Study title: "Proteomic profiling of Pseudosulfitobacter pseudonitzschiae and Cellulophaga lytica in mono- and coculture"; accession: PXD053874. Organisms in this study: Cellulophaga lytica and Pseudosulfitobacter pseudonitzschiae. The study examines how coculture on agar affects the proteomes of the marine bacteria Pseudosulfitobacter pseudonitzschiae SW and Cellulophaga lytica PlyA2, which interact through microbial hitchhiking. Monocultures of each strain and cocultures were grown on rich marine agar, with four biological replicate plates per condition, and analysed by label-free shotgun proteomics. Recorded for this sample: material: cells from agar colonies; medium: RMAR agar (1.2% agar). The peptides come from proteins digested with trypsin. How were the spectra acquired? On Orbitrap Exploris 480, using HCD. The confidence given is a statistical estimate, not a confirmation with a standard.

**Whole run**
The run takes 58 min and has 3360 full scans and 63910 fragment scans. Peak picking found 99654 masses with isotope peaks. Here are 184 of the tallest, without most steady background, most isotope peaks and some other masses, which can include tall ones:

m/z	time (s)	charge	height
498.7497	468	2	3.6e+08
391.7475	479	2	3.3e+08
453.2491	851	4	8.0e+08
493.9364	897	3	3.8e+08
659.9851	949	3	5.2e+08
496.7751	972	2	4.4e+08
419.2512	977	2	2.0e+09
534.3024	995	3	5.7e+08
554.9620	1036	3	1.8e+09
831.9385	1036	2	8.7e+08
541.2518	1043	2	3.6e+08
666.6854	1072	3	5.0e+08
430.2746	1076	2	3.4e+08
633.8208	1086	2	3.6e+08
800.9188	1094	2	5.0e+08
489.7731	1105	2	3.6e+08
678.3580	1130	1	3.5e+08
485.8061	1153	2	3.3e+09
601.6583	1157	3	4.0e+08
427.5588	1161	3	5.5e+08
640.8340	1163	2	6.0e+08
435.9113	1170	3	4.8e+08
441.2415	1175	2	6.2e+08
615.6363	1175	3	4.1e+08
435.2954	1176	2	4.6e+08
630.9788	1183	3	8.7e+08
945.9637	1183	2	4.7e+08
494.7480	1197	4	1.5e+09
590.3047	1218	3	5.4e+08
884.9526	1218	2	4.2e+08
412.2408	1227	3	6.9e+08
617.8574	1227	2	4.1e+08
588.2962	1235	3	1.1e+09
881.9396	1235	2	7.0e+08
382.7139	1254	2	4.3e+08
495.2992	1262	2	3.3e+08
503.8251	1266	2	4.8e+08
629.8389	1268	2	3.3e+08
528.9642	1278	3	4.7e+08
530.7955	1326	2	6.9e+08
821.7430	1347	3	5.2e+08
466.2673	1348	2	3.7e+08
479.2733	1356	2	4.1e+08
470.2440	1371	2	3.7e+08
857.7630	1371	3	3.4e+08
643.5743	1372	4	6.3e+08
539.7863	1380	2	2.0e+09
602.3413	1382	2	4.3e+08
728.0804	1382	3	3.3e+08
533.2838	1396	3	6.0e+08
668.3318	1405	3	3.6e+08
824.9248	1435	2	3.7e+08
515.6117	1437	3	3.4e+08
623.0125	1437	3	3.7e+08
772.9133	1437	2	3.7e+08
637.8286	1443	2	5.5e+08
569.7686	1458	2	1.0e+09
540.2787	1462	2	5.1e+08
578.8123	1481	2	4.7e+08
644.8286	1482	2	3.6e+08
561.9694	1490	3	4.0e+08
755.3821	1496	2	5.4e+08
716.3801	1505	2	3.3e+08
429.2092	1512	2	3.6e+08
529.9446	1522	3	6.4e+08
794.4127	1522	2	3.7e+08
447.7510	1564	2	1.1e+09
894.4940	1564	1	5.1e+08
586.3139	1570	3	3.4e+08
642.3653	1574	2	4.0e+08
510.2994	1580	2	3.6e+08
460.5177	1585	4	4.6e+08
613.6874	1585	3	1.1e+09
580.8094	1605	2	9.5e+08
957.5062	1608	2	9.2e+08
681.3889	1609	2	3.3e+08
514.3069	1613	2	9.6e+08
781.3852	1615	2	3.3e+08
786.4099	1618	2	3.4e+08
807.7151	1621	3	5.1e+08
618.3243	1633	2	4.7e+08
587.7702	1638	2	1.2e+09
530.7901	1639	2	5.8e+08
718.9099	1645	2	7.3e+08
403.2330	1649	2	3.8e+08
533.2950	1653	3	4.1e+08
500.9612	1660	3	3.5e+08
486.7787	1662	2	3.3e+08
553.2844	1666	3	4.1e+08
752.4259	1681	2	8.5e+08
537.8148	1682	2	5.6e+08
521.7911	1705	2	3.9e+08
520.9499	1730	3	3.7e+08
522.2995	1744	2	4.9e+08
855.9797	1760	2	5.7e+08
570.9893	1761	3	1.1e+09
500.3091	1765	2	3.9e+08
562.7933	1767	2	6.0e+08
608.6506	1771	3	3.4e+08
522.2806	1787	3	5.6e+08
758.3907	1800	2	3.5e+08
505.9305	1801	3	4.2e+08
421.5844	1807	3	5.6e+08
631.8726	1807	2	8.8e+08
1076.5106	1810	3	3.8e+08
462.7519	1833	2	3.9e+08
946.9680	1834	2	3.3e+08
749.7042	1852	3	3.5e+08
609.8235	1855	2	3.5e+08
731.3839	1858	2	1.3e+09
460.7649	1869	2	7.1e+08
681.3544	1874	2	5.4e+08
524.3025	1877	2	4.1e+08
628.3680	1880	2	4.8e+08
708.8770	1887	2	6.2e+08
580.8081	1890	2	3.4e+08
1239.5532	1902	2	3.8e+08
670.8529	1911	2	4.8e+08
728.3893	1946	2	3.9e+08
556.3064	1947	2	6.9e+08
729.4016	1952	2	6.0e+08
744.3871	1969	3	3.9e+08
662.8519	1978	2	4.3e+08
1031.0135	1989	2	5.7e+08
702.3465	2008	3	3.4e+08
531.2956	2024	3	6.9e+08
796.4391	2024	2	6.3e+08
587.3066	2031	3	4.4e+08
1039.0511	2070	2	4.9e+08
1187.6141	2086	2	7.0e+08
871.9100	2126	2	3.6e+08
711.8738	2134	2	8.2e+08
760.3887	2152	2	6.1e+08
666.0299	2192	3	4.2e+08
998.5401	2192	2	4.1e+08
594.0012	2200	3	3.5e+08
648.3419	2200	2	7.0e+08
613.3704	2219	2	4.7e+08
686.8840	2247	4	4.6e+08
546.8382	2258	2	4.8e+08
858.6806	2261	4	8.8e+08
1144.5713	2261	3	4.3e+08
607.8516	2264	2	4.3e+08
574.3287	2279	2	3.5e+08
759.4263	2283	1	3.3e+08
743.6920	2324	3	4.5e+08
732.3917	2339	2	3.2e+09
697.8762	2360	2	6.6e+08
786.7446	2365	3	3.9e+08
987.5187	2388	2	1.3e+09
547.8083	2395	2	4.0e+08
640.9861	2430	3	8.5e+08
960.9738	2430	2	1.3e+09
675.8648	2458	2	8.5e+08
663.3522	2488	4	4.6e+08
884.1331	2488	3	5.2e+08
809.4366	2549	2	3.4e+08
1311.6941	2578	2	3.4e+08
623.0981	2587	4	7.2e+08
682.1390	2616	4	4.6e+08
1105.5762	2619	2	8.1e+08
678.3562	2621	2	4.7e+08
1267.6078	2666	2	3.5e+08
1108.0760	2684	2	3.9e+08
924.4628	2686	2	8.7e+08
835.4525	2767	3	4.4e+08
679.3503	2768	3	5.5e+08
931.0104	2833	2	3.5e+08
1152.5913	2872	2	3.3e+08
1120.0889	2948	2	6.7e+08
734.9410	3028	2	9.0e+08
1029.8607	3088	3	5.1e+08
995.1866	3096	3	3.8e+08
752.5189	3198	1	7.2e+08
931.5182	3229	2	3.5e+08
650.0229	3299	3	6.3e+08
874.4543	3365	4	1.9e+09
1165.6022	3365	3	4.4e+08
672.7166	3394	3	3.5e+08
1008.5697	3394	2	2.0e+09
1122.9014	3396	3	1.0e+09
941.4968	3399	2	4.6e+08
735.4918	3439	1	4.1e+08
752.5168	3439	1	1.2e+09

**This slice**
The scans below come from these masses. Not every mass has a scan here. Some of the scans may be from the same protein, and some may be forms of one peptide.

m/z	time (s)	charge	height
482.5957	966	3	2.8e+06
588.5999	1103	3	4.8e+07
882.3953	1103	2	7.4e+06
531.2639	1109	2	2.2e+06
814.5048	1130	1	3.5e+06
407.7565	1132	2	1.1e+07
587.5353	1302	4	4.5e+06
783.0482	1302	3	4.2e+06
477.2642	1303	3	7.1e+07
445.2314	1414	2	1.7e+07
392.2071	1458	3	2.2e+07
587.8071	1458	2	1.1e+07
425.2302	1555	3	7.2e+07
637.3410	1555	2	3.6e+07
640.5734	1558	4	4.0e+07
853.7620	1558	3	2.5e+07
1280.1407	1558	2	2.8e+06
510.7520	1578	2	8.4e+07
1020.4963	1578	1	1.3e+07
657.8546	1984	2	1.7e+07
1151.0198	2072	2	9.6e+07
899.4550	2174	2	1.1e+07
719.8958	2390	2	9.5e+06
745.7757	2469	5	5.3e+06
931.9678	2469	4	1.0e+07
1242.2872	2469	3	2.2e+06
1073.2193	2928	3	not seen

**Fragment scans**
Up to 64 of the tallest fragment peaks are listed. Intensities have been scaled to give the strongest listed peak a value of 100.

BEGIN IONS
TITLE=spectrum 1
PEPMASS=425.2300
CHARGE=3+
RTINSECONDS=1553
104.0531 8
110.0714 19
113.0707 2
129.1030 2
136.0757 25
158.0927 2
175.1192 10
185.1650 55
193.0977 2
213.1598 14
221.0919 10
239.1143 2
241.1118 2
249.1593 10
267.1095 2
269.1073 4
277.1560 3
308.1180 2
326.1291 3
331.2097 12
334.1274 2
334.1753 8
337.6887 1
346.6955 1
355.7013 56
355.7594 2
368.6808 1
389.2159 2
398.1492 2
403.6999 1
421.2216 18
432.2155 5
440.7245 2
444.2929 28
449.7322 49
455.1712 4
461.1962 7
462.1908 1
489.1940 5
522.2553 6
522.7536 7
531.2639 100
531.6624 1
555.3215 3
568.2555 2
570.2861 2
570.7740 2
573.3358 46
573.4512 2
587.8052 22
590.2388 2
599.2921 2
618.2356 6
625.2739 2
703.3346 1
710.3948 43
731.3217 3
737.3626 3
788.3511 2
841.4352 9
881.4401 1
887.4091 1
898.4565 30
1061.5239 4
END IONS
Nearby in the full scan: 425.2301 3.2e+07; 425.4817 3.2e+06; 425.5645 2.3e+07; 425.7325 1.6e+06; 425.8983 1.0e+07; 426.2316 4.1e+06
Leading candidate: VLYGMHELGVR - 99%
Source protein: DNA gyrase subunit A (gyrA, F0RHG5)
Identified fragments:
175.1192 y1
331.2097 y3
444.2929 y4
573.3358 y5
710.3948 y6
355.7013 y6^2
841.4352 y7
421.2216 y7^2
898.4565 y8
449.7322 y8^2
1061.5239 y9
531.2639 y9^2
587.8052 y10^2
213.1598 b2
158.0927 y1-NH3
555.3215 y5-H2O
346.6955 y6-H2O^2
440.7245 y8-H2O^2
522.2553 y9-H2O^2
522.7536 y9-NH3^2
185.1650 a2
193.0977 internal-YG-CO
221.0919 internal-YG
239.1143 internal-HE-CO
241.1118 internal-MH-CO
249.1593 internal-LY-CO
267.1095 internal-HE
269.1073 internal-MH
277.1560 internal-LY
326.1291 internal-GMH
334.1753 internal-LYG
398.1492 internal-MHE
455.1712 internal-GMHE
489.1940 internal-YGMH
104.0531 imm M
110.0714 imm H
136.0757 imm Y

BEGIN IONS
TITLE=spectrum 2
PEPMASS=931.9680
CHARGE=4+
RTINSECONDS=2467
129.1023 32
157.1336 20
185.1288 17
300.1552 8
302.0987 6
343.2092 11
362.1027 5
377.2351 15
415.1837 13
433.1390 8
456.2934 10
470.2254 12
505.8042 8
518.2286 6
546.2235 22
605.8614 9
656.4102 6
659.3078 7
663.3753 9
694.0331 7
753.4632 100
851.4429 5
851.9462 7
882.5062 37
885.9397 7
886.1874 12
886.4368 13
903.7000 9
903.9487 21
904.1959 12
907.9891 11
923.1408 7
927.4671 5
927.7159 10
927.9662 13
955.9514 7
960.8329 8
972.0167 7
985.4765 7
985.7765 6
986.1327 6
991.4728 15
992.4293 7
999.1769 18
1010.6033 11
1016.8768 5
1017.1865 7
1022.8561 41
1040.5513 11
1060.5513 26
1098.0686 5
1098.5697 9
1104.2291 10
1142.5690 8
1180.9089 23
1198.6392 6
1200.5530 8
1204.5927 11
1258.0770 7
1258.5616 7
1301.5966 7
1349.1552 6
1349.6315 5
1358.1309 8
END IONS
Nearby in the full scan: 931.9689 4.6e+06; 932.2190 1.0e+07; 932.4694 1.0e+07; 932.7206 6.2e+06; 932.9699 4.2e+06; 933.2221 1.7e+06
Leading candidate: IADDMLADIEKDTVDHQLNFDDSLKEPTVLPAR - 99%
Source protein: DNA gyrase subunit A (gyrA, F0RHG5)
Identified fragments:
343.2092 y3
456.2934 y4
656.4102 y6
753.4632 y7
377.2351 y7^2
882.5062 y8
1010.6033 y9
505.8042 y9^2
605.8614 y11^2
663.3753 y12^2
851.4429 y15^2
907.9891 y16^2
972.0167 y17^2
1040.5513 y18^2
694.0331 y18^3
1098.0686 y19^2
923.1408 y24^3
960.8329 y25^3
999.1769 y26^3
1022.8561 y27^3
1060.5513 y28^3
1104.2291 y29^3
1142.5690 y30^3
1180.9089 y31^3
885.9397 y31^4
1204.5927 y32^3
903.7000 y32^4
185.1288 b2
300.1552 b3
415.1837 b4
546.2235 b5
659.3078 b6
955.9514 b17^2
1200.5530 b21^2
1258.0770 b22^2
1301.5966 b23^2
1358.1309 b24^2
991.4728 b26^3
157.1336 a2
518.2286 a5
927.4671 precursor-H2O^4
927.7159 precursor-NH3^4
302.0987 internal-ADD
362.1027 internal-DDM
433.1390 internal-ADDM
851.9462 y15^2 13C
886.1874 y31^4 13C
886.4368 y31^4 13C2
903.9487 y32^4 13C
904.1959 y32^4 13C2
927.9662 precursor-NH3^4 13C
1098.5697 y19^2 13C

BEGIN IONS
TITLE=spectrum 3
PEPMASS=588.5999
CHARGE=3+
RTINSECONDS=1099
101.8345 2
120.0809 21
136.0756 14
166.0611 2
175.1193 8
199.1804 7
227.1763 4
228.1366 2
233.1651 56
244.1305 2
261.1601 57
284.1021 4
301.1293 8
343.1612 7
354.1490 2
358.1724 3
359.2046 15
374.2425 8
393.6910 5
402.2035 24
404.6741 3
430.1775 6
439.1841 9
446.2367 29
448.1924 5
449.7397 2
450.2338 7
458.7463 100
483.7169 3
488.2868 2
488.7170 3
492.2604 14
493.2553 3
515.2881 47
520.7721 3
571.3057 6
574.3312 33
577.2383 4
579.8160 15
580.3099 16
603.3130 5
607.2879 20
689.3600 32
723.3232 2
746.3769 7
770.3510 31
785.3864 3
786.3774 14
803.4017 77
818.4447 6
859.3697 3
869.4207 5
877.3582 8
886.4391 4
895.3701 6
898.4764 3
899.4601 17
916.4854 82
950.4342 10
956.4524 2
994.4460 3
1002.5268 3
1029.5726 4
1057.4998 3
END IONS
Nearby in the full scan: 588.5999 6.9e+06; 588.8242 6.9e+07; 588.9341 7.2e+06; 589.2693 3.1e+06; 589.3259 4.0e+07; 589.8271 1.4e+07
Leading candidate: YHPHGDTSVYDSMVR - 99%
Source protein: DNA gyrase subunit A (gyrA, F0RHG5)
Identified fragments:
175.1193 y1
492.2604 y4
607.2879 y5
770.3510 y6
869.4207 y7
956.4524 y8
1057.4998 y9
301.1293 b2
354.1490 b6^2
404.6741 b7^2
895.3701 b8
448.1924 b8^2
994.4460 b9
723.3232 y13-H2O^2
877.3582 b8-H2O
439.1841 b8-H2O^2
488.7170 b9-H2O^2
136.0756 imm Y
Probably mixed in: FLLNDKSPSR (2+, m/z 588.82): b2 261.1601, y3 359.2046, b3 374.2425, y4 446.2367, b4 488.2868, y5 574.3312, b5 603.3130, y6 689.3600, y7 803.4017, b7 818.4447, y8 916.4854, b9 1002.5268, y9 1029.5726

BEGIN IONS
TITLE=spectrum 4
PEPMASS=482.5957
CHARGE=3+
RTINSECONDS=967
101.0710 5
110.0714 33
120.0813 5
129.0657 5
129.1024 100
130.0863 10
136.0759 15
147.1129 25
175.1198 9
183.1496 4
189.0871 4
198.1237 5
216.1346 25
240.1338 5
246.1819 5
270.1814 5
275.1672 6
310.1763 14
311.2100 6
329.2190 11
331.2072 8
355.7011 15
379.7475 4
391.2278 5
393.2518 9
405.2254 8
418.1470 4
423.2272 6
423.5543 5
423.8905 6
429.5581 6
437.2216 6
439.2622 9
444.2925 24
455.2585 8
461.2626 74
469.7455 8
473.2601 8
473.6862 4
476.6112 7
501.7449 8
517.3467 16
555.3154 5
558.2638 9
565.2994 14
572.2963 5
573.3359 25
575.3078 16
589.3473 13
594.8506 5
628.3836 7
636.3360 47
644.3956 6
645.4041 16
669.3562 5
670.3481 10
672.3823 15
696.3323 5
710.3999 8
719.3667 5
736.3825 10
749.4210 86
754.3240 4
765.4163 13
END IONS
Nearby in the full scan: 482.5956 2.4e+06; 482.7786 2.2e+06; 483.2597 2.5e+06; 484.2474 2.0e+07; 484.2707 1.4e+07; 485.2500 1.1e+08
Against scan 1, this peptide measures about 172.10 Da heavier. The peaks in common include that scan's y1, y3, y4, y5, y6 and y6^2.
Leading candidate: RVLYGM[+15.9949]HELGVR - 99%
Source protein: DNA gyrase subunit A (gyrA, F0RHG5)
Identified fragments:
175.1198 y1
331.2072 y3
444.2925 y4
573.3359 y5
710.3999 y6
355.7011 y6^2
589.3473 b5
736.3825 b6
437.2216 b7^2
501.7449 b8^2
636.3360 b11^2
672.3823 b6-CH4SO
461.2626 precursor-CH4SO^3
270.1814 internal-LGV
110.0714 imm H
136.0759 imm Y
Probably mixed in: SKLAGDFVK (2+, m/z 482.78): y1 147.1129, b2 216.1346, y2 246.1819, b3 329.2190, y3 393.2518, y5 565.2994, y7 749.4210

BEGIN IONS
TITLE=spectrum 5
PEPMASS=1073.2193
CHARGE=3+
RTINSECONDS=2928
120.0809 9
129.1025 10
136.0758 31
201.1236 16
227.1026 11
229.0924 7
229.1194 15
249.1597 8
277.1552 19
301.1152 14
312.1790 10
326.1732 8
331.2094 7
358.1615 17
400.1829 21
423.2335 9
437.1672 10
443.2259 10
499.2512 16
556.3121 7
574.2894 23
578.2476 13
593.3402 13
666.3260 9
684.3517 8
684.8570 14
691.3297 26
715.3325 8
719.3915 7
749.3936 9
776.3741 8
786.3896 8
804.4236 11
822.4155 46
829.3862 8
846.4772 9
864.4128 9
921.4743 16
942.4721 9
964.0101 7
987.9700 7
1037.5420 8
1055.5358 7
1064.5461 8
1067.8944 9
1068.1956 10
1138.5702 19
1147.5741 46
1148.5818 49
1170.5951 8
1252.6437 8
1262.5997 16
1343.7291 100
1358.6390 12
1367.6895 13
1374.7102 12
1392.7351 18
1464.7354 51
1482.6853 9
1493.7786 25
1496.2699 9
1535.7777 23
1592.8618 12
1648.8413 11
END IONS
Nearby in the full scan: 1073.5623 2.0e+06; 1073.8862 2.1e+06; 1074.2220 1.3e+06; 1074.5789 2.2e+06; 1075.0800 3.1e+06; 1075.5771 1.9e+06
Leading candidate: DIEIDELITHIKAPDFPTGGIIYGYDGVR - 90%
Source protein: DNA gyrase subunit A (gyrA, F0RHG5)
Identified fragments:
331.2094 y3
666.3260 y6
829.3862 y7
942.4721 y8
1055.5358 y9
1367.6895 y13
684.3517 y13^2
229.1194 b2
358.1615 b3
1037.5420 y9-H2O
1252.6437 y12-H2O
201.1236 a2
120.0809 imm F
136.0758 imm Y
684.8570 y13^2 13C
Probably mixed in: IYVSATNPFTFTEYTGYDPEVGGDGIFTR (3+, m/z 1073.17): b2 277.1552, y3 423.2335, y5 593.3402, y8 822.4155, y9 921.4743, y11 1147.5741, y12 1262.5997, y14 1482.6853

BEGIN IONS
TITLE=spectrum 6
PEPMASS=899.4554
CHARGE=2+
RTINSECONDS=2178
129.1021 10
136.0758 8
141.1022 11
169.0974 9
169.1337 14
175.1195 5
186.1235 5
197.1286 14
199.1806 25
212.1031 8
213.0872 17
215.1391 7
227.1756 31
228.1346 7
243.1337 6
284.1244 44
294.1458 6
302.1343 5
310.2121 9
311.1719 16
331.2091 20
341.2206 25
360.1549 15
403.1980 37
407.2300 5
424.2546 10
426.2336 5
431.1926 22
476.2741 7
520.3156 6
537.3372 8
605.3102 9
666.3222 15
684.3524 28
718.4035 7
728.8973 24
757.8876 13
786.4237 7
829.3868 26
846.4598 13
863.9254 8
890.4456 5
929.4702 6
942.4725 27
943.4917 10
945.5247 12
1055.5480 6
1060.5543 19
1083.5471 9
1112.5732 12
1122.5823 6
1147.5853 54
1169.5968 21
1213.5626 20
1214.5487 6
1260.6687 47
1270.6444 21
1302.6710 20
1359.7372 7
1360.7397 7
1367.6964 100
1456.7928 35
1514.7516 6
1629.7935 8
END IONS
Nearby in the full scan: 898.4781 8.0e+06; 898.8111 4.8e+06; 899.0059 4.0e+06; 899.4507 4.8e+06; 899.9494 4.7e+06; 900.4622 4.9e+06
Compared with scan 5, this peptide measures about 1419.74 Da lighter. Shared peaks include scan 5's y3, y6, y7, y8, y9, y13 and y13^2.
Leading candidate: APDFPTGGIIYGYDGVR - 90%
Source protein: DNA gyrase subunit A (gyrA, F0RHG5)
Identified fragments:
175.1195 y1
331.2091 y3
666.3222 y6
829.3868 y7
942.4725 y8
1055.5480 y9
1112.5732 y10
1169.5968 y11
1270.6444 y12
1367.6964 y13
684.3524 y13^2
757.8876 y14^2
1629.7935 y15
863.9254 y16^2
169.0974 b2
284.1244 b3
431.1926 b4
141.1022 a2
403.1980 a4
890.4456 precursor-H2O^2
199.1806 internal-II-CO
213.0872 internal-PD
227.1756 internal-II
228.1346 internal-GGI
341.2206 internal-GGII
360.1549 internal-PDF
426.2336 internal-PTGGI
136.0758 imm Y

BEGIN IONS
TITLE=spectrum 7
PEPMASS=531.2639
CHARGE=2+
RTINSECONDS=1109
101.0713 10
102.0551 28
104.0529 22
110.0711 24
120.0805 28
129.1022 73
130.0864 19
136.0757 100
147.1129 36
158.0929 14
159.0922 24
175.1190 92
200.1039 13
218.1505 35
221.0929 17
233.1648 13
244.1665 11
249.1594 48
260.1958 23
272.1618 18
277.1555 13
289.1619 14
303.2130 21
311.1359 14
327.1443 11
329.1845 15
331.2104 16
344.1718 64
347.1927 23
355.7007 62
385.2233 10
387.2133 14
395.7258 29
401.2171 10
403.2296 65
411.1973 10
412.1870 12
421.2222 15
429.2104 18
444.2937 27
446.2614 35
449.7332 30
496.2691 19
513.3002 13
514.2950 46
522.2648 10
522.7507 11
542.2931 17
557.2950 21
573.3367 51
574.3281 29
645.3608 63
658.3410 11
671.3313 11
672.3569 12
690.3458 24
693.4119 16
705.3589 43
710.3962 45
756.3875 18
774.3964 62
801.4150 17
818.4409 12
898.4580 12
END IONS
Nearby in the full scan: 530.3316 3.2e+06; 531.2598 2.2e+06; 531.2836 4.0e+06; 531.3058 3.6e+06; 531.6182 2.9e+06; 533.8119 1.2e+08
Relative to scan 1, this peptide measures about 212.15 Da lighter. Recurring here: that scan's y3, y4, y5, y6, y6^2, y7^2, y8 and y8^2.
Leading candidate: YGMHELGVR - 99%
Source protein: DNA gyrase subunit A (gyrA, F0RHG5)
Identified fragments:
175.1190 y1
331.2104 y3
444.2937 y4
573.3367 y5
710.3962 y6
355.7007 y6^2
421.2222 y7^2
898.4580 y8
449.7332 y8^2
221.0929 b2
158.0929 y1-NH3
522.2648 precursor-H2O^2
522.7507 precursor-NH3^2
102.0551 imm E
104.0529 imm M
110.0711 imm H
136.0757 imm Y

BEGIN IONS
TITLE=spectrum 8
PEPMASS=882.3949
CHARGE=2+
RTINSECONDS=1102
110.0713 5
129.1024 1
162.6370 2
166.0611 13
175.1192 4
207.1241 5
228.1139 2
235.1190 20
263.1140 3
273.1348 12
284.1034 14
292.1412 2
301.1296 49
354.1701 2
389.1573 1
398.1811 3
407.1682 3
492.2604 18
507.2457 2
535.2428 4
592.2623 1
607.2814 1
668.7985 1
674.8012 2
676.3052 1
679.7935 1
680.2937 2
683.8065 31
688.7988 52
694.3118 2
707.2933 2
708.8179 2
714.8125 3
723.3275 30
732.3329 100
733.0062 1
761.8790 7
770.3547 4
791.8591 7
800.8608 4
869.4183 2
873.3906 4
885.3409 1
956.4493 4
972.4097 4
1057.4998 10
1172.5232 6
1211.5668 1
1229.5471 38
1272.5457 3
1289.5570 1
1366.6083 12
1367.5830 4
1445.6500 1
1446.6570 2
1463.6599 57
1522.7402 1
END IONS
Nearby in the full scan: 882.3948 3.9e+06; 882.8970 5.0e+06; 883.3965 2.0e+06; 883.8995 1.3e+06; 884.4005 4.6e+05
Same neutral mass as scan 3, at another charge and at about the same time. Shared peaks include scan 3's b2, y1, y4, y5, y6, y7, y8 and y9.
Leading candidate: YHPHGDTSVYDSMVR - 99%
Source protein: DNA gyrase subunit A (gyrA, F0RHG5)
Identified fragments:
175.1192 y1
492.2604 y4
607.2814 y5
770.3547 y6
869.4183 y7
956.4493 y8
1057.4998 y9
1172.5232 y10
1229.5471 y11
1366.6083 y12
683.8065 y12^2
1463.6599 y13
732.3329 y13^2
800.8608 y14^2
301.1296 b2
398.1811 b3
535.2428 b4
592.2623 b5
707.2933 b6
674.8012 y12-H2O^2
1445.6500 y13-H2O
723.3275 y13-H2O^2
791.8591 y14-H2O^2
273.1348 a2
507.2457 a4
873.3906 precursor-H2O^2
207.1241 internal-HP-CO
235.1190 internal-HP
292.1412 internal-PHG
407.1682 internal-PHGD
110.0713 imm H
1446.6570 y13-H2O 13C

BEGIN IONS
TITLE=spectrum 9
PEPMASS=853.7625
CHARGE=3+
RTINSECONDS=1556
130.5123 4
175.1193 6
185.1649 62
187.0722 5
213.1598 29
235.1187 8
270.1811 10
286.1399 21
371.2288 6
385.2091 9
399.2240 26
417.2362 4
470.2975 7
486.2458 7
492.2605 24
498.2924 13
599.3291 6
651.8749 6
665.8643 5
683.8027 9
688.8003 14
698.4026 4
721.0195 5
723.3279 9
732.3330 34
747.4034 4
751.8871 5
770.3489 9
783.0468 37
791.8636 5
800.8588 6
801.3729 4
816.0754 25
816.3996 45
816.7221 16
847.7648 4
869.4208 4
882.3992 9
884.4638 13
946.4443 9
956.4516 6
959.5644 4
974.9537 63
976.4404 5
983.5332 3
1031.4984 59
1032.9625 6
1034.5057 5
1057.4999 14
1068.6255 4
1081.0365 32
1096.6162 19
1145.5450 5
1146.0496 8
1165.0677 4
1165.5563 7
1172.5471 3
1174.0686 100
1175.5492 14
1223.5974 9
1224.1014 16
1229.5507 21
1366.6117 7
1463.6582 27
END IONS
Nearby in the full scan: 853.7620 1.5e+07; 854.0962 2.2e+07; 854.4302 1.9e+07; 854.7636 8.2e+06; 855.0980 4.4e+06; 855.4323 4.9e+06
Relative to scan 3, this peptide measures about 795.49 Da heavier. Shared peaks include scan 3's y1, y4, y6, y7, y8 and y9. Moved by the same mass, divided by the ion's charge: scan 3's b2 to 1096.6162 (b10 here), b6^2 to 751.8871 (b14^2 here).
Leading candidate: IVGEVLGKYHPHGDTSVYDSMVR - 99%
Source protein: DNA gyrase subunit A (gyrA, F0RHG5)
Identified fragments:
175.1193 y1
492.2605 y4
770.3489 y6
869.4208 y7
956.4516 y8
1057.4999 y9
1229.5507 y11
1366.6117 y12
683.8027 y12^2
1463.6582 y13
732.3330 y13^2
800.8588 y14^2
882.3992 y15^2
946.4443 y16^2
974.9537 y17^2
1031.4984 y18^2
1081.0365 y19^2
1145.5450 y20^2
1174.0686 y21^2
783.0468 y21^3
1223.5974 y22^2
213.1598 b2
270.1811 b3
399.2240 b4
498.2924 b5
959.5644 b9
1096.6162 b10
665.8643 b12^2
751.8871 b14^2
1034.5057 b19^2
723.3279 y13-H2O^2
791.8636 y14-H2O^2
1165.0677 y21-H2O^2
1165.5563 y21-NH3^2
185.1649 a2
371.2288 a4
470.2975 a5
1068.6255 a10
847.7648 precursor-H2O^3
187.0722 internal-GE
235.1187 internal-HP
286.1399 internal-VGE
385.2091 internal-VGEV
486.2458 internal-GKYH
1146.0496 y20^2 13C
1224.1014 y22^2 13C

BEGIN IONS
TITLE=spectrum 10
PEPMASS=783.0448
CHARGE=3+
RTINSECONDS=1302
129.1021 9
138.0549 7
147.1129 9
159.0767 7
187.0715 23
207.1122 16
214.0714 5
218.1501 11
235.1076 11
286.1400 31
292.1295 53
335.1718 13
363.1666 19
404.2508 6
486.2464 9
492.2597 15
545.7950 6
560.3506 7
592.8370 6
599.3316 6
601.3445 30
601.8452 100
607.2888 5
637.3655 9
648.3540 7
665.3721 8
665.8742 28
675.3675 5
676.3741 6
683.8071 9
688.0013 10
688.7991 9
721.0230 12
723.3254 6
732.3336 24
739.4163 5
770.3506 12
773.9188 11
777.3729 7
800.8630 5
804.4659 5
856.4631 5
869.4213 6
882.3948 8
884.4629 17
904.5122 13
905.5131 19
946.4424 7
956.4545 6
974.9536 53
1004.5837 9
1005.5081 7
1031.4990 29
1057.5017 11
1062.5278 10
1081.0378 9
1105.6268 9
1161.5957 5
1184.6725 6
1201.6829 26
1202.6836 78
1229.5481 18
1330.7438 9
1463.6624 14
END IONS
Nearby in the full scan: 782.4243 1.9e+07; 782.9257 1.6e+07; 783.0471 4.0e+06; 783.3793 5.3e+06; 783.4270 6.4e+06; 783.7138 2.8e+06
Against scan 9, the neutral mass is about 212.15 Da lighter. Shared peaks include that scan's y13, y13^2, y14^2, y15^2, y16^2, y17^2, y18^2 and y19^2. Shifted by that mass: scan 9's b4 to 187.0715 (b2 here), b5 to 286.1400 (b3 here), b10 to 884.4629 (b8 here).
Leading candidate: GEVLGKYHPHGDTSVYDSMVR - 99%
Source protein: DNA gyrase subunit A (gyrA, F0RHG5)
Identified fragments:
492.2597 y4
607.2888 y5
770.3506 y6
869.4213 y7
956.4545 y8
1057.5017 y9
1229.5481 y11
683.8071 y12^2
1463.6624 y13
732.3336 y13^2
800.8630 y14^2
882.3948 y15^2
946.4424 y16^2
974.9536 y17^2
1031.4990 y18^2
688.0013 y18^3
1081.0378 y19^2
721.0230 y19^3
187.0715 b2
286.1400 b3
884.4629 b8
723.3254 y13-H2O^2
159.0767 a2
856.4631 a8
777.3729 precursor-NH3^3
486.2464 internal-GKYH

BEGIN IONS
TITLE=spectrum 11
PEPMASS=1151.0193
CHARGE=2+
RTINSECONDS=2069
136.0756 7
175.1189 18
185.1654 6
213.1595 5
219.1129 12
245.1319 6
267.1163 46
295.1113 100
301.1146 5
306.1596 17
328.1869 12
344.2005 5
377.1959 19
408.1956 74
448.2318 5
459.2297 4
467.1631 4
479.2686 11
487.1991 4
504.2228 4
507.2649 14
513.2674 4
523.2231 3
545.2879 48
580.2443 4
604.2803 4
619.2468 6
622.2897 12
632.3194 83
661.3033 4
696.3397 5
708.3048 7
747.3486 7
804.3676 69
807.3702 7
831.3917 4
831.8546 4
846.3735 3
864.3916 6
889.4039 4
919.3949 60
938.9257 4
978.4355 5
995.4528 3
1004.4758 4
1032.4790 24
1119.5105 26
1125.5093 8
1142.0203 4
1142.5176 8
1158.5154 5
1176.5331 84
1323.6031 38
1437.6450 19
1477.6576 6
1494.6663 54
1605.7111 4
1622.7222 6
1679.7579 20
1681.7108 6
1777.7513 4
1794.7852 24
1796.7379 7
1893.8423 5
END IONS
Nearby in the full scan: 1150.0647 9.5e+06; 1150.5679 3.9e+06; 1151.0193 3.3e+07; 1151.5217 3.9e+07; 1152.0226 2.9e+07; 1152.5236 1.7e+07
Leading candidate: YMLVDGQGNFGSIDGDSPAAMR - 99%
Source protein: DNA gyrase subunit A (gyrA, F0RHG5)
Identified fragments:
175.1189 y1
306.1596 y2
377.1959 y3
448.2318 y4
545.2879 y5
632.3194 y6
747.3486 y7
804.3676 y8
919.3949 y9
1032.4790 y10
1119.5105 y11
1176.5331 y12
1323.6031 y13
1437.6450 y14
1494.6663 y15
1622.7222 y16
1679.7579 y17
1794.7852 y18
1893.8423 y19
295.1113 b2
408.1956 b3
507.2649 b4
622.2897 b5
807.3702 b7
864.3916 b8
978.4355 b9
1125.5093 b10
1158.5154 y12-H2O
1605.7111 y16-NH3
1777.7513 y18-NH3
995.4528 y20-NH3^2
604.2803 b5-H2O
661.3033 b6-H2O
267.1163 a2
479.2686 a4
1142.0203 precursor-H2O^2
185.1654 internal-LV-CO
213.1595 internal-LV
245.1319 internal-ML
301.1146 internal-DGQ
328.1869 internal-LVD
344.2005 internal-MLV
459.2297 internal-MLVD
136.0756 imm Y
1142.5176 precursor-H2O^2 13C

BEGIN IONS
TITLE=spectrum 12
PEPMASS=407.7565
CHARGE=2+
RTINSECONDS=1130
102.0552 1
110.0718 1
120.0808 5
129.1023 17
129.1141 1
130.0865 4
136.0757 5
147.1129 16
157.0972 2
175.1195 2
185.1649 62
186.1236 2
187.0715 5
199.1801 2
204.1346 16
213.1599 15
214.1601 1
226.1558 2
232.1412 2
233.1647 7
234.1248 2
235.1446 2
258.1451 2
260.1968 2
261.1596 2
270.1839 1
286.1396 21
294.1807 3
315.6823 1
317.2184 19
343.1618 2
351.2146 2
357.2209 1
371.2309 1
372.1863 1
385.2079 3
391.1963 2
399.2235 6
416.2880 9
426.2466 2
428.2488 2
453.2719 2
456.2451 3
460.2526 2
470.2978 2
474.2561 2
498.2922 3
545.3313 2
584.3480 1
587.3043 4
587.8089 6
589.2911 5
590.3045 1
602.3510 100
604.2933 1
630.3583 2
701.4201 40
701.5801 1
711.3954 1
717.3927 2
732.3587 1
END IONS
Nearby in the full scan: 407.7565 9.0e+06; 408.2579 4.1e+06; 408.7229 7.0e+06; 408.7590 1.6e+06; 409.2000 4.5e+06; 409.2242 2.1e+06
Relative to scan 9, the neutral mass is about 1744.77 Da lighter. Recurring here: that scan's b2, b3, b4 and b5. Shifted by that mass, divided by the ion's charge: scan 9's y22^2 to 351.2146 (y7^2 here).
Leading candidate: IVGEVLGK - 99%
Source protein: DNA gyrase subunit A (gyrA, F0RHG5)
Identified fragments:
147.1129 y1
204.1346 y2
317.2184 y3
416.2880 y4
545.3313 y5
602.3510 y6
701.4201 y7
351.2146 y7^2
213.1599 b2
270.1839 b3
399.2235 b4
498.2922 b5
129.1023 y1-H2O
130.0865 y1-NH3
186.1236 y2-H2O
185.1649 a2
371.2309 a4
470.2978 a5
157.0972 internal-VG
187.0715 internal-GE
286.1396 internal-VGE
385.2079 internal-VGEV
102.0552 imm E

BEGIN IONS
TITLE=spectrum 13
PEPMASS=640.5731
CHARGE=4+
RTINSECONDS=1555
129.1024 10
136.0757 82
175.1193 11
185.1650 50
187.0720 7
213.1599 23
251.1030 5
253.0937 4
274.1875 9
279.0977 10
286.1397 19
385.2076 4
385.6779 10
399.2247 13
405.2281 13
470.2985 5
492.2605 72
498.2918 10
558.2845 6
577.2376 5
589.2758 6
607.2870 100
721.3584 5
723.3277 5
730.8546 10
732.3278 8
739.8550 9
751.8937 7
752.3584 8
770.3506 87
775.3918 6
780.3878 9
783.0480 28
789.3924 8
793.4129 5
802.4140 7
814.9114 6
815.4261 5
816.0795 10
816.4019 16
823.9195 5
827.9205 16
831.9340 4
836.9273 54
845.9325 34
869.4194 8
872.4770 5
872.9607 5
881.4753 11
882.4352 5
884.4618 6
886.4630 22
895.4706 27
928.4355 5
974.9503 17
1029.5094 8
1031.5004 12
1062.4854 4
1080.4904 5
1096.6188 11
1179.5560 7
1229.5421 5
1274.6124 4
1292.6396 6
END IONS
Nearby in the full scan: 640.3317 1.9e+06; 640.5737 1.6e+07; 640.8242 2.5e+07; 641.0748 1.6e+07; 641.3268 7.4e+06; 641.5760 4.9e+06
Same neutral mass as scan 9, at another charge and at about the same time. The peaks in common include scan 9's y4, y6, y7, y11, y13^2, y17^2, y18^2 and y21^3.
Leading candidate: IVGEVLGKYHPHGDTSVYDSMVR - 99%
Source protein: DNA gyrase subunit A (gyrA, F0RHG5)
Identified fragments:
175.1193 y1
274.1875 y2
405.2281 y3
492.2605 y4
607.2870 y5
770.3506 y6
385.6779 y6^2
869.4194 y7
1229.5421 y11
732.3278 y13^2
974.9503 y17^2
1031.5004 y18^2
783.0480 y21^3
213.1599 b2
399.2247 b4
498.2918 b5
1096.6188 b10
751.8937 b14^2
802.4140 b15^2
845.9325 b16^2
895.4706 b17^2
589.2758 y5-H2O
723.3277 y13-H2O^2
793.4129 b15-H2O^2
836.9273 b16-H2O^2
886.4630 b17-H2O^2
185.1650 a2
470.2985 a5
187.0720 internal-GE
251.1030 internal-YD-CO
279.0977 internal-YD
286.1397 internal-VGE
385.2076 internal-VGEV
136.0757 imm Y

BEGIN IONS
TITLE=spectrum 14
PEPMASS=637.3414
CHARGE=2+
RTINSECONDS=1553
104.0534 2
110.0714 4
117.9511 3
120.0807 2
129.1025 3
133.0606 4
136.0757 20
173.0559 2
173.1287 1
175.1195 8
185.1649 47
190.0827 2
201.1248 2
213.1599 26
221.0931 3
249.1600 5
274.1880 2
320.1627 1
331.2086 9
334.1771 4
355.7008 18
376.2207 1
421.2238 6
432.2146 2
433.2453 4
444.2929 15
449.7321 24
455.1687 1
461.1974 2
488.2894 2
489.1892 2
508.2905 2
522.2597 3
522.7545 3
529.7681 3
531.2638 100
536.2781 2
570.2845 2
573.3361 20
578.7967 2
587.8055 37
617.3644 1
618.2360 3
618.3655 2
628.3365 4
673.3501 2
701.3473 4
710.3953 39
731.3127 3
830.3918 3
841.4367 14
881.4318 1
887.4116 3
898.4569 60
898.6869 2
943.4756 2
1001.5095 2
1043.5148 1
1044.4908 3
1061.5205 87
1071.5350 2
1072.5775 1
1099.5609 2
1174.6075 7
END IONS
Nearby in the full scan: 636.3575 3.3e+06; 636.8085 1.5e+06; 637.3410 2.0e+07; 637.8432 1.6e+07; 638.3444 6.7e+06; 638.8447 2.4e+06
Same neutral mass as scan 1, at another charge and at about the same time. The peaks in common include that scan's y6^2, y7, y7^2, y8, y8^2, y9, y9^2 and y10^2.
Leading candidate: VLYGMHELGVR - 99%
Source protein: DNA gyrase subunit A (gyrA, F0RHG5)
Identified fragments:
175.1195 y1
274.1880 y2
331.2086 y3
444.2929 y4
573.3361 y5
710.3953 y6
355.7008 y6^2
841.4367 y7
421.2238 y7^2
898.4569 y8
449.7321 y8^2
1061.5205 y9
531.2638 y9^2
1174.6075 y10
587.8055 y10^2
213.1599 b2
376.2207 b3
433.2453 b4
701.3473 b6
830.3918 b7
943.4756 b8
1099.5609 b10
881.4318 y8-NH3
1043.5148 y9-H2O
1044.4908 y9-NH3
522.2597 y9-H2O^2
522.7545 y9-NH3^2
578.7967 y10-H2O^2
185.1649 a2
673.3501 a6
628.3365 precursor-H2O^2
221.0931 internal-YG
334.1771 internal-LYG
455.1687 internal-GMHE
489.1892 internal-YGMH
104.0534 imm M
110.0714 imm H
136.0757 imm Y

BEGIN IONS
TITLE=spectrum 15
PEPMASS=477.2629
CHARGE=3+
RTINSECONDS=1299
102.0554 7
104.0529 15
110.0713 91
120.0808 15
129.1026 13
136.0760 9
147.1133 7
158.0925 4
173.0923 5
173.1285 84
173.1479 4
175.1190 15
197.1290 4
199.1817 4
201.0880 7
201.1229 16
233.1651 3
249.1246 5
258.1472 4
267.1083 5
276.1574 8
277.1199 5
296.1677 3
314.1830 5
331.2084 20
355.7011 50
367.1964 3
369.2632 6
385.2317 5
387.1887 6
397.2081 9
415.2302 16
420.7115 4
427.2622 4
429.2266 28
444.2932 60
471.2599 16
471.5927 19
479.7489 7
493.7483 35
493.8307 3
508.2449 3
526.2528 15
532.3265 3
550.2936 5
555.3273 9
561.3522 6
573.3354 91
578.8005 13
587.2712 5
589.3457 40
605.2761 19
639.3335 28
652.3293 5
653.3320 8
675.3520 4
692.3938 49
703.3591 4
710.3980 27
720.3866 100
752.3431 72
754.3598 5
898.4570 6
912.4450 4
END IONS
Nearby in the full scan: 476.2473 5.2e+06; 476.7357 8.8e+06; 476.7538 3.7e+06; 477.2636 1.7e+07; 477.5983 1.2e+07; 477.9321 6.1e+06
Compared with scan 4, this peptide measures about 16.00 Da lighter. Recurring here: that scan's b5, y1, y3, y4, y5, y6 and y6^2. Shifted by that mass, divided by the ion's charge: scan 4's b6 to 720.3866, b7^2 to 429.2266, b8^2 to 493.7483.
Leading candidate: RVLYGMHELGVR - 99%
Source protein: DNA gyrase subunit A (gyrA, F0RHG5)
Identified fragments:
175.1190 y1
331.2084 y3
444.2932 y4
573.3354 y5
710.3980 y6
355.7011 y6^2
898.4570 y8
369.2632 b3
532.3265 b4
589.3457 b5
720.3866 b6
429.2266 b7^2
493.7483 b8^2
550.2936 b9^2
578.8005 b10^2
158.0925 y1-NH3
314.1830 y3-NH3
427.2622 y4-NH3
555.3273 y5-H2O
120.0808 b2-NH3^2
703.3591 b6-NH3
420.7115 b7-NH3^2
561.3522 a5
692.3938 a6
471.2599 precursor-H2O^3
471.5927 precursor-NH3^3
267.1083 internal-HE
102.0554 imm E
104.0529 imm M
110.0713 imm H
136.0760 imm Y

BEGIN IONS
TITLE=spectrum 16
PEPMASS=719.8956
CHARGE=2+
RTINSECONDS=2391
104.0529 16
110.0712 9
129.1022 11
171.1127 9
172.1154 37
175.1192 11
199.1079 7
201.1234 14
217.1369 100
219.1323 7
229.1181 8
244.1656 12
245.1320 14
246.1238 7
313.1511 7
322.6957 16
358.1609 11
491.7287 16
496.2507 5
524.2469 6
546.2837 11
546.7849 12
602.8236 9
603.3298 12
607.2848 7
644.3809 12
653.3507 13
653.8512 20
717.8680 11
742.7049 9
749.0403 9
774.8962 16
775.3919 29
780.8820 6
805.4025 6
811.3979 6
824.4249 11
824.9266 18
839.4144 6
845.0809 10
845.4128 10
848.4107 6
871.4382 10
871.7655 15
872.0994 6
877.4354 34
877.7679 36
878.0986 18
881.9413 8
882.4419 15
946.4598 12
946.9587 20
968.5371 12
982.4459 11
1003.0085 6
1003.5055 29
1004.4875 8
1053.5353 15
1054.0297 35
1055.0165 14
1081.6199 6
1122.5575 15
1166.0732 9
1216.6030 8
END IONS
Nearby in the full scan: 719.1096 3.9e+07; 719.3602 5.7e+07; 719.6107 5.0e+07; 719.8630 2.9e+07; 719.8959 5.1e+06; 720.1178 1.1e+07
Leading candidate: DIEIDELITHIK - 90%
Source protein: DNA gyrase subunit A (gyrA, F0RHG5)
Identified fragments:
968.5371 y8
1081.6199 y9
229.1181 b2
358.1609 b3
129.1022 y1-H2O
201.1234 a2
110.0712 imm H

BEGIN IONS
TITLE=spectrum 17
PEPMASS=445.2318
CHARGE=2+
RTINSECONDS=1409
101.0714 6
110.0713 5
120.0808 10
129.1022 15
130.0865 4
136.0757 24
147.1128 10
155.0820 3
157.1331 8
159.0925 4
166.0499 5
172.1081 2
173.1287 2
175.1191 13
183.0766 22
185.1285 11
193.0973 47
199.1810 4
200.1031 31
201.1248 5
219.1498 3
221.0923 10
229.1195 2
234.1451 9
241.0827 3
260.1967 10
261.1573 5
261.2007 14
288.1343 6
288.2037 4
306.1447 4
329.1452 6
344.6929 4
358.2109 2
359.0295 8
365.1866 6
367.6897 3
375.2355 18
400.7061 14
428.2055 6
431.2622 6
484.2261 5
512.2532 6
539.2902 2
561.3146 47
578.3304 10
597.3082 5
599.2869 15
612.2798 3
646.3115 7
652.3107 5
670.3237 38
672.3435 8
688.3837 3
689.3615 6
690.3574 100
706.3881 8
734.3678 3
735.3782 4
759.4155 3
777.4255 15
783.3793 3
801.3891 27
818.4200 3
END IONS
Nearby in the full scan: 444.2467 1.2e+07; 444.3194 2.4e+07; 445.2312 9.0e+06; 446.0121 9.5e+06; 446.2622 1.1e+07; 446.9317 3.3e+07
Leading candidate: AQEWSLR - 99%
Source protein: DNA gyrase subunit A (gyrA, F0RHG5)
Identified fragments:
175.1191 y1
288.2037 y2
375.2355 y3
561.3146 y4
690.3574 y5
818.4200 y6
200.1031 b2
329.1452 b3
358.2109 y3-NH3
672.3435 y5-H2O
801.3891 y6-NH3
400.7061 y6-H2O^2
183.0766 b2-NH3
172.1081 a2
173.1287 internal-SL-CO
201.1248 internal-SL
101.0714 imm Q
159.0925 imm W

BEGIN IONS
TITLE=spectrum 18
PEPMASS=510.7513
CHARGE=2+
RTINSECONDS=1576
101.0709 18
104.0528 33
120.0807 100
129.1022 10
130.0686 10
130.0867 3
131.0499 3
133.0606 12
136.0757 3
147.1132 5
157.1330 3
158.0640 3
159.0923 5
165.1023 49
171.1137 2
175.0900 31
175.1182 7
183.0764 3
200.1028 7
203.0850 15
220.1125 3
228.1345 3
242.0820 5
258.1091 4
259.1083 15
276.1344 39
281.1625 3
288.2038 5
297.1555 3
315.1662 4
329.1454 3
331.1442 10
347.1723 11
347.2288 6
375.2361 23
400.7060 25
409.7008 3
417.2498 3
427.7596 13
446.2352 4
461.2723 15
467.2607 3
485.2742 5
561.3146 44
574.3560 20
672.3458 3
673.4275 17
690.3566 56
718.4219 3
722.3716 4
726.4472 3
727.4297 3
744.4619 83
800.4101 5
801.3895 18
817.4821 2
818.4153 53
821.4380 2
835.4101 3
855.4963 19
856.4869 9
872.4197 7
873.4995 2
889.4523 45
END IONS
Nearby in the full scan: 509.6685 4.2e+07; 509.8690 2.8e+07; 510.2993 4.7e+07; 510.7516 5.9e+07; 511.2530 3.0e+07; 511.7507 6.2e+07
Relative to scan 17, this peptide measures about 131.04 Da heavier. The peaks in common include scan 17's y1, y2, y3, y4, y5 and y6. Moved by the same mass: that scan's b2 to 331.1442 (b3 here).
Leading candidate: MAQEWSLR - 99%
Source protein: DNA gyrase subunit A (gyrA, F0RHG5)
Identified fragments:
175.1182 y1
288.2038 y2
375.2361 y3
561.3146 y4
281.1625 y4^2
690.3566 y5
818.4153 y6
889.4523 y7
203.0850 b2
331.1442 b3
672.3458 y5-H2O
800.4101 y6-H2O
801.3895 y6-NH3
400.7060 y6-H2O^2
872.4197 y7-NH3
175.0900 a2
200.1028 internal-AQ
258.1091 internal-QE
329.1454 internal-AQE
101.0709 imm Q
104.0528 imm M
159.0923 imm W
Probably mixed in: FQAVINSLK (2+, m/z 510.30): y1 147.1132, b2 276.1344, b3 347.1723, y3 347.2288, y4 461.2723, y5 574.3560, y6 673.4275, y7 744.4619

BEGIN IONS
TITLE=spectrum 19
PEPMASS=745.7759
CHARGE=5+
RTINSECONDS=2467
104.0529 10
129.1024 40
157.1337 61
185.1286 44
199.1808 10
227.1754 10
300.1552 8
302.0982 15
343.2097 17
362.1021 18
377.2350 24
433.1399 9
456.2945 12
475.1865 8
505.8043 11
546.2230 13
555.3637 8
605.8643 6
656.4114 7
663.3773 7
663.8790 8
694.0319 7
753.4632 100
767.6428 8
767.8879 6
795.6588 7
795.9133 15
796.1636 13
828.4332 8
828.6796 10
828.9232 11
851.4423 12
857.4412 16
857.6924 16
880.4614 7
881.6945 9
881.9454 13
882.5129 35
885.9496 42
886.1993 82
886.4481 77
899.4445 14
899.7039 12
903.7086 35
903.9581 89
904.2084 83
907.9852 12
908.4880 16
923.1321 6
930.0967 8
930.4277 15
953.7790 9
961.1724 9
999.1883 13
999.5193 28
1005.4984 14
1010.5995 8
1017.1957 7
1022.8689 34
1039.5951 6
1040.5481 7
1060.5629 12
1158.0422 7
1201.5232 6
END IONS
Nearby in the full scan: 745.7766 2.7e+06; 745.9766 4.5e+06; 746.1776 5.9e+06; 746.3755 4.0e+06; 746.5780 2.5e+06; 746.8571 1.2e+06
The same neutral mass as scan 2, in a different charge state and at about the same time. Recurring here: that scan's y9^2, y11^2, y12^2, y15^2, y16^2, y18^2, y18^3 and y24^3.
Leading candidate: IADDMLADIEKDTVDHQLNFDDSLKEPTVLPAR - 99%
Source protein: DNA gyrase subunit A (gyrA, F0RHG5)
Identified fragments:
343.2097 y3
456.2945 y4
555.3637 y5
656.4114 y6
753.4632 y7
377.2350 y7^2
882.5129 y8
1010.5995 y9
505.8043 y9^2
605.8643 y11^2
663.3773 y12^2
851.4423 y15^2
907.9852 y16^2
1040.5481 y18^2
694.0319 y18^3
923.1321 y24^3
185.1286 b2
300.1552 b3
546.2230 b5
157.1337 a2
302.0982 internal-ADD
362.1021 internal-DDM
433.1399 internal-ADDM
475.1865 internal-DDML
104.0529 imm M
663.8790 y12^2 13C
908.4880 y16^2 13C

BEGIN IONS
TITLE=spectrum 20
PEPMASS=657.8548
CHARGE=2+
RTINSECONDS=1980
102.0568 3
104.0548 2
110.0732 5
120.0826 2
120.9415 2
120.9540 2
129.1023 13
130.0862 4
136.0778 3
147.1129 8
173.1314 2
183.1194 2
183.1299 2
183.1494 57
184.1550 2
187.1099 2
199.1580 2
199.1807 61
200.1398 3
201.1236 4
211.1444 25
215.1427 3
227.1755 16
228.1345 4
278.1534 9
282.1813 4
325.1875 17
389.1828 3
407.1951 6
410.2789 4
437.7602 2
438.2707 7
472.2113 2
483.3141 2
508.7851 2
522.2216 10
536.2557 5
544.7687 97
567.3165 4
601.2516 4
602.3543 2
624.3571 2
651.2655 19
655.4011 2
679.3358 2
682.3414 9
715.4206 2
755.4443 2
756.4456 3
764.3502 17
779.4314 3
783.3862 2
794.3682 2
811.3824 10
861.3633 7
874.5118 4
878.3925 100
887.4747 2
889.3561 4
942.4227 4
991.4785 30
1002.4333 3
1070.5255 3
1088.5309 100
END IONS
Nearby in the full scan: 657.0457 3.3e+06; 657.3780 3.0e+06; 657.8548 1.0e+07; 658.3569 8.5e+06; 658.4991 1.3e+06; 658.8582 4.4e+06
Leading candidate: IIPINIEDEMK - 99%
Source protein: DNA gyrase subunit A (gyrA, F0RHG5)
Identified fragments:
147.1129 y1
278.1534 y2
407.1951 y3
522.2216 y4
651.2655 y5
764.3502 y6
878.3925 y7
991.4785 y8
1088.5309 y9
544.7687 y9^2
227.1755 b2
129.1023 y1-H2O
130.0862 y1-NH3
389.1828 y3-H2O
861.3633 y7-NH3
1070.5255 y9-H2O
536.2557 y9-NH3^2
199.1807 a2
183.1494 internal-IP-CO
200.1398 internal-IN-CO
211.1444 internal-IP
228.1345 internal-IN
325.1875 internal-PIN
438.2707 internal-IPIN
567.3165 internal-PINIE
682.3414 internal-PINIED
104.0548 imm M
184.1550 internal-IP-CO 13C

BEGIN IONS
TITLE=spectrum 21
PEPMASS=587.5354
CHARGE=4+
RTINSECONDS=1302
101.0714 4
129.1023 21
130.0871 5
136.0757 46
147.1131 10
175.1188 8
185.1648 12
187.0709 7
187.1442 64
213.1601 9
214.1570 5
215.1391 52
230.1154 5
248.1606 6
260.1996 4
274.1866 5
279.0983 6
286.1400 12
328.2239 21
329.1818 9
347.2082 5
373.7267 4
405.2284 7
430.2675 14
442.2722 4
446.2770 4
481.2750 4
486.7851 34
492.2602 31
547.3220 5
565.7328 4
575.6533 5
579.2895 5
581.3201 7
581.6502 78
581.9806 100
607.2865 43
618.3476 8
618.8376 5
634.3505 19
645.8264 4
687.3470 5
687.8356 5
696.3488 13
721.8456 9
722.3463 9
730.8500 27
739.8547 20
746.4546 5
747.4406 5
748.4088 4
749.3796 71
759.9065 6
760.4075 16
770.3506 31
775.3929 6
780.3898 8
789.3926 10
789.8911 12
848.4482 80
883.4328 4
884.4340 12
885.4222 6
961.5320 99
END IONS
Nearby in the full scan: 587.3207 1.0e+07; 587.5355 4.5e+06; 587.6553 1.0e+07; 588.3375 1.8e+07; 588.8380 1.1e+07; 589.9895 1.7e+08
Same neutral mass as scan 10, in a different charge state and at about the same time. Shared peaks include that scan's b2, b3, y4, y5 and y6.
Leading candidate: GEVLGKYHPHGDTSVYDSMVR - 99%
Source protein: DNA gyrase subunit A (gyrA, F0RHG5)
Identified fragments:
175.1188 y1
274.1866 y2
405.2284 y3
492.2602 y4
607.2865 y5
770.3506 y6
187.0709 b2
286.1400 b3
739.8547 b14^2
789.3926 b15^2
730.8500 b14-H2O^2
780.3898 b15-H2O^2
136.0757 imm Y
789.8911 b15^2 13C

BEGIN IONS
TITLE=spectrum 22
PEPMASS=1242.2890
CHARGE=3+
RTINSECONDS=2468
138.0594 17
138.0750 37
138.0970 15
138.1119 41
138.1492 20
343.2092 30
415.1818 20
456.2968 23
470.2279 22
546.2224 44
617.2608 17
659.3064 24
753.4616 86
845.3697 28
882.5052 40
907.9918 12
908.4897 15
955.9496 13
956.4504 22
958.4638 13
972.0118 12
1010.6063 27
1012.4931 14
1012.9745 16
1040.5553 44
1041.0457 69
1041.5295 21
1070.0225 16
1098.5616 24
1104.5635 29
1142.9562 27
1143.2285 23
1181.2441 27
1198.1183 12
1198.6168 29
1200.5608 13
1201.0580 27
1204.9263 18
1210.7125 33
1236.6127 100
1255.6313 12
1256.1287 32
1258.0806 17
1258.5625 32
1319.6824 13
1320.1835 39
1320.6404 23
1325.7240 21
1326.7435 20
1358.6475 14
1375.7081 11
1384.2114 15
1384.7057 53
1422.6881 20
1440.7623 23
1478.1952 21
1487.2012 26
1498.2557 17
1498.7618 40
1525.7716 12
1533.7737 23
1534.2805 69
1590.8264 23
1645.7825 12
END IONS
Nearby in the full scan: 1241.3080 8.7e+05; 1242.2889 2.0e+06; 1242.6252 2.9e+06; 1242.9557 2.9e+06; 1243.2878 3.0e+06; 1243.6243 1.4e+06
The same neutral mass as scan 19, at another charge and at about the same time. Recurring here: scan 19's b5, y3, y4, y7, y8, y9, y16^2 and y18^2.
Leading candidate: IADDMLADIEKDTVDHQLNFDDSLKEPTVLPAR - 99%
Source protein: DNA gyrase subunit A (gyrA, F0RHG5)
Identified fragments:
343.2092 y3
456.2968 y4
753.4616 y7
882.5052 y8
1010.6063 y9
1210.7125 y11
1325.7240 y12
1440.7623 y13
907.9918 y16^2
972.0118 y17^2
1040.5553 y18^2
1198.1183 y21^2
1255.6313 y22^2
1319.6824 y23^2
1384.2114 y24^2
1498.2557 y26^2
1533.7737 y27^2
415.1818 b4
546.2224 b5
659.3064 b6
845.3697 b8
958.4638 b9
1645.7825 b15
955.9496 b17^2
1012.4931 b18^2
1200.5608 b21^2
1258.0806 b22^2
1375.7081 y24-NH3^2
1478.1952 b26-NH3^2
1236.6127 precursor-NH3^3
908.4897 y16^2 13C
956.4504 b17^2 13C
1198.6168 y21^2 13C
1201.0580 b21^2 13C
1256.1287 y22^2 13C
1320.1835 y23^2 13C
1498.7618 y26^2 13C
1534.2805 y27^2 13C

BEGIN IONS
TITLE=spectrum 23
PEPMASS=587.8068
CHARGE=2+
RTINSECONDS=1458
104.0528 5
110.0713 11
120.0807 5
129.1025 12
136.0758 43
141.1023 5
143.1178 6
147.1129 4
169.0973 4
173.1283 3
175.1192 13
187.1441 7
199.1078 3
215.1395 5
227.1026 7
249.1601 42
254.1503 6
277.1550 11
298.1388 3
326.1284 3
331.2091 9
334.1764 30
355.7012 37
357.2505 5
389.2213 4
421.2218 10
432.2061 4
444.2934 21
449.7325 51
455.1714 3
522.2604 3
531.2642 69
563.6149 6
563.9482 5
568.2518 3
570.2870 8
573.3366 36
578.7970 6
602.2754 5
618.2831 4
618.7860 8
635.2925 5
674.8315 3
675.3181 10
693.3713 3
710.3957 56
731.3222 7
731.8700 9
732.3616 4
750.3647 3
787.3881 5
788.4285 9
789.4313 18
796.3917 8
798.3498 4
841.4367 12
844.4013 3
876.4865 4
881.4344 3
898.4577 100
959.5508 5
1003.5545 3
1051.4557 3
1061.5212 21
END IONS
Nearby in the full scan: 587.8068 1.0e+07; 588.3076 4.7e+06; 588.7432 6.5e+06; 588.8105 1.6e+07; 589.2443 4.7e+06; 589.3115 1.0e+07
Against scan 1, this peptide measures about 99.07 Da lighter. The peaks in common include scan 1's y6, y6^2, y7, y7^2, y8, y8^2, y9 and y9^2.
Leading candidate: LYGMHELGVR - 99%
Source protein: DNA gyrase subunit A (gyrA, F0RHG5)
Identified fragments:
175.1192 y1
331.2091 y3
444.2934 y4
573.3366 y5
710.3957 y6
355.7012 y6^2
841.4367 y7
421.2218 y7^2
898.4577 y8
449.7325 y8^2
1061.5212 y9
531.2642 y9^2
277.1550 b2
334.1764 b3
602.2754 b5
731.3222 b6
844.4013 b7
693.3713 y6-NH3
881.4344 y8-NH3
522.2604 y9-H2O^2
249.1601 a2
578.7970 precursor-H2O^2
326.1284 internal-GMH
455.1714 internal-GMHE
104.0528 imm M
110.0713 imm H
136.0758 imm Y

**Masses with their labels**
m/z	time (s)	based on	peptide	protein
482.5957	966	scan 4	RVLYGM[+15.9949]HELGVR	gyrA
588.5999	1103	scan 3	YHPHGDTSVYDSMVR	gyrA
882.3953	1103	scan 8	YHPHGDTSVYDSMVR	gyrA
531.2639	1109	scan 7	YGMHELGVR	gyrA
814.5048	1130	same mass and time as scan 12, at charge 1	IVGEVLGK	gyrA
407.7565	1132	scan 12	IVGEVLGK	gyrA
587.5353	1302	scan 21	GEVLGKYHPHGDTSVYDSMVR	gyrA
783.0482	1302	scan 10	GEVLGKYHPHGDTSVYDSMVR	gyrA
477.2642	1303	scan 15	RVLYGMHELGVR	gyrA
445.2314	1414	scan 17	AQEWSLR	gyrA
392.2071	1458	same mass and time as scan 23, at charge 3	LYGMHELGVR	gyrA
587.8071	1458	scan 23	LYGMHELGVR	gyrA
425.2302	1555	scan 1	VLYGMHELGVR	gyrA
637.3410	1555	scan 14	VLYGMHELGVR	gyrA
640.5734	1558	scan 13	IVGEVLGKYHPHGDTSVYDSMVR	gyrA
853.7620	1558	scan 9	IVGEVLGKYHPHGDTSVYDSMVR	gyrA
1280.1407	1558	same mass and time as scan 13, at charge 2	IVGEVLGKYHPHGDTSVYDSMVR	gyrA
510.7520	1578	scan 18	MAQEWSLR	gyrA
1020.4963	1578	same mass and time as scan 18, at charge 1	MAQEWSLR	gyrA
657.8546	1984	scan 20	IIPINIEDEMK	gyrA
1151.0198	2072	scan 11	YMLVDGQGNFGSIDGDSPAAMR	gyrA
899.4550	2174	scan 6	APDFPTGGIIYGYDGVR	gyrA
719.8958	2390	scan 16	DIEIDELITHIK	gyrA
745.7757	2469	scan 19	IADDMLADIEKDTVDHQLNFDDSLKEPTVLPAR	gyrA
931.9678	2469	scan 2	IADDMLADIEKDTVDHQLNFDDSLKEPTVLPAR	gyrA
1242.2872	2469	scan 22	IADDMLADIEKDTVDHQLNFDDSLKEPTVLPAR	gyrA
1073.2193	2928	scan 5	DIEIDELITHIKAPDFPTGGIIYGYDGVR	gyrA

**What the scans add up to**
- Scans 1, 2, 3, 4, 5, 6, 7, 8, 9, 10, 11, 12, 13, 14, 15, 16, 17, 18, 19, 20, 21, 22 and 23: 16 peptides of DNA gyrase subunit A (gyrA, F0RHG5). These scans cover residues 7-17, 46-57, 68-120, 129-161 and 201-229 of its 851 residues.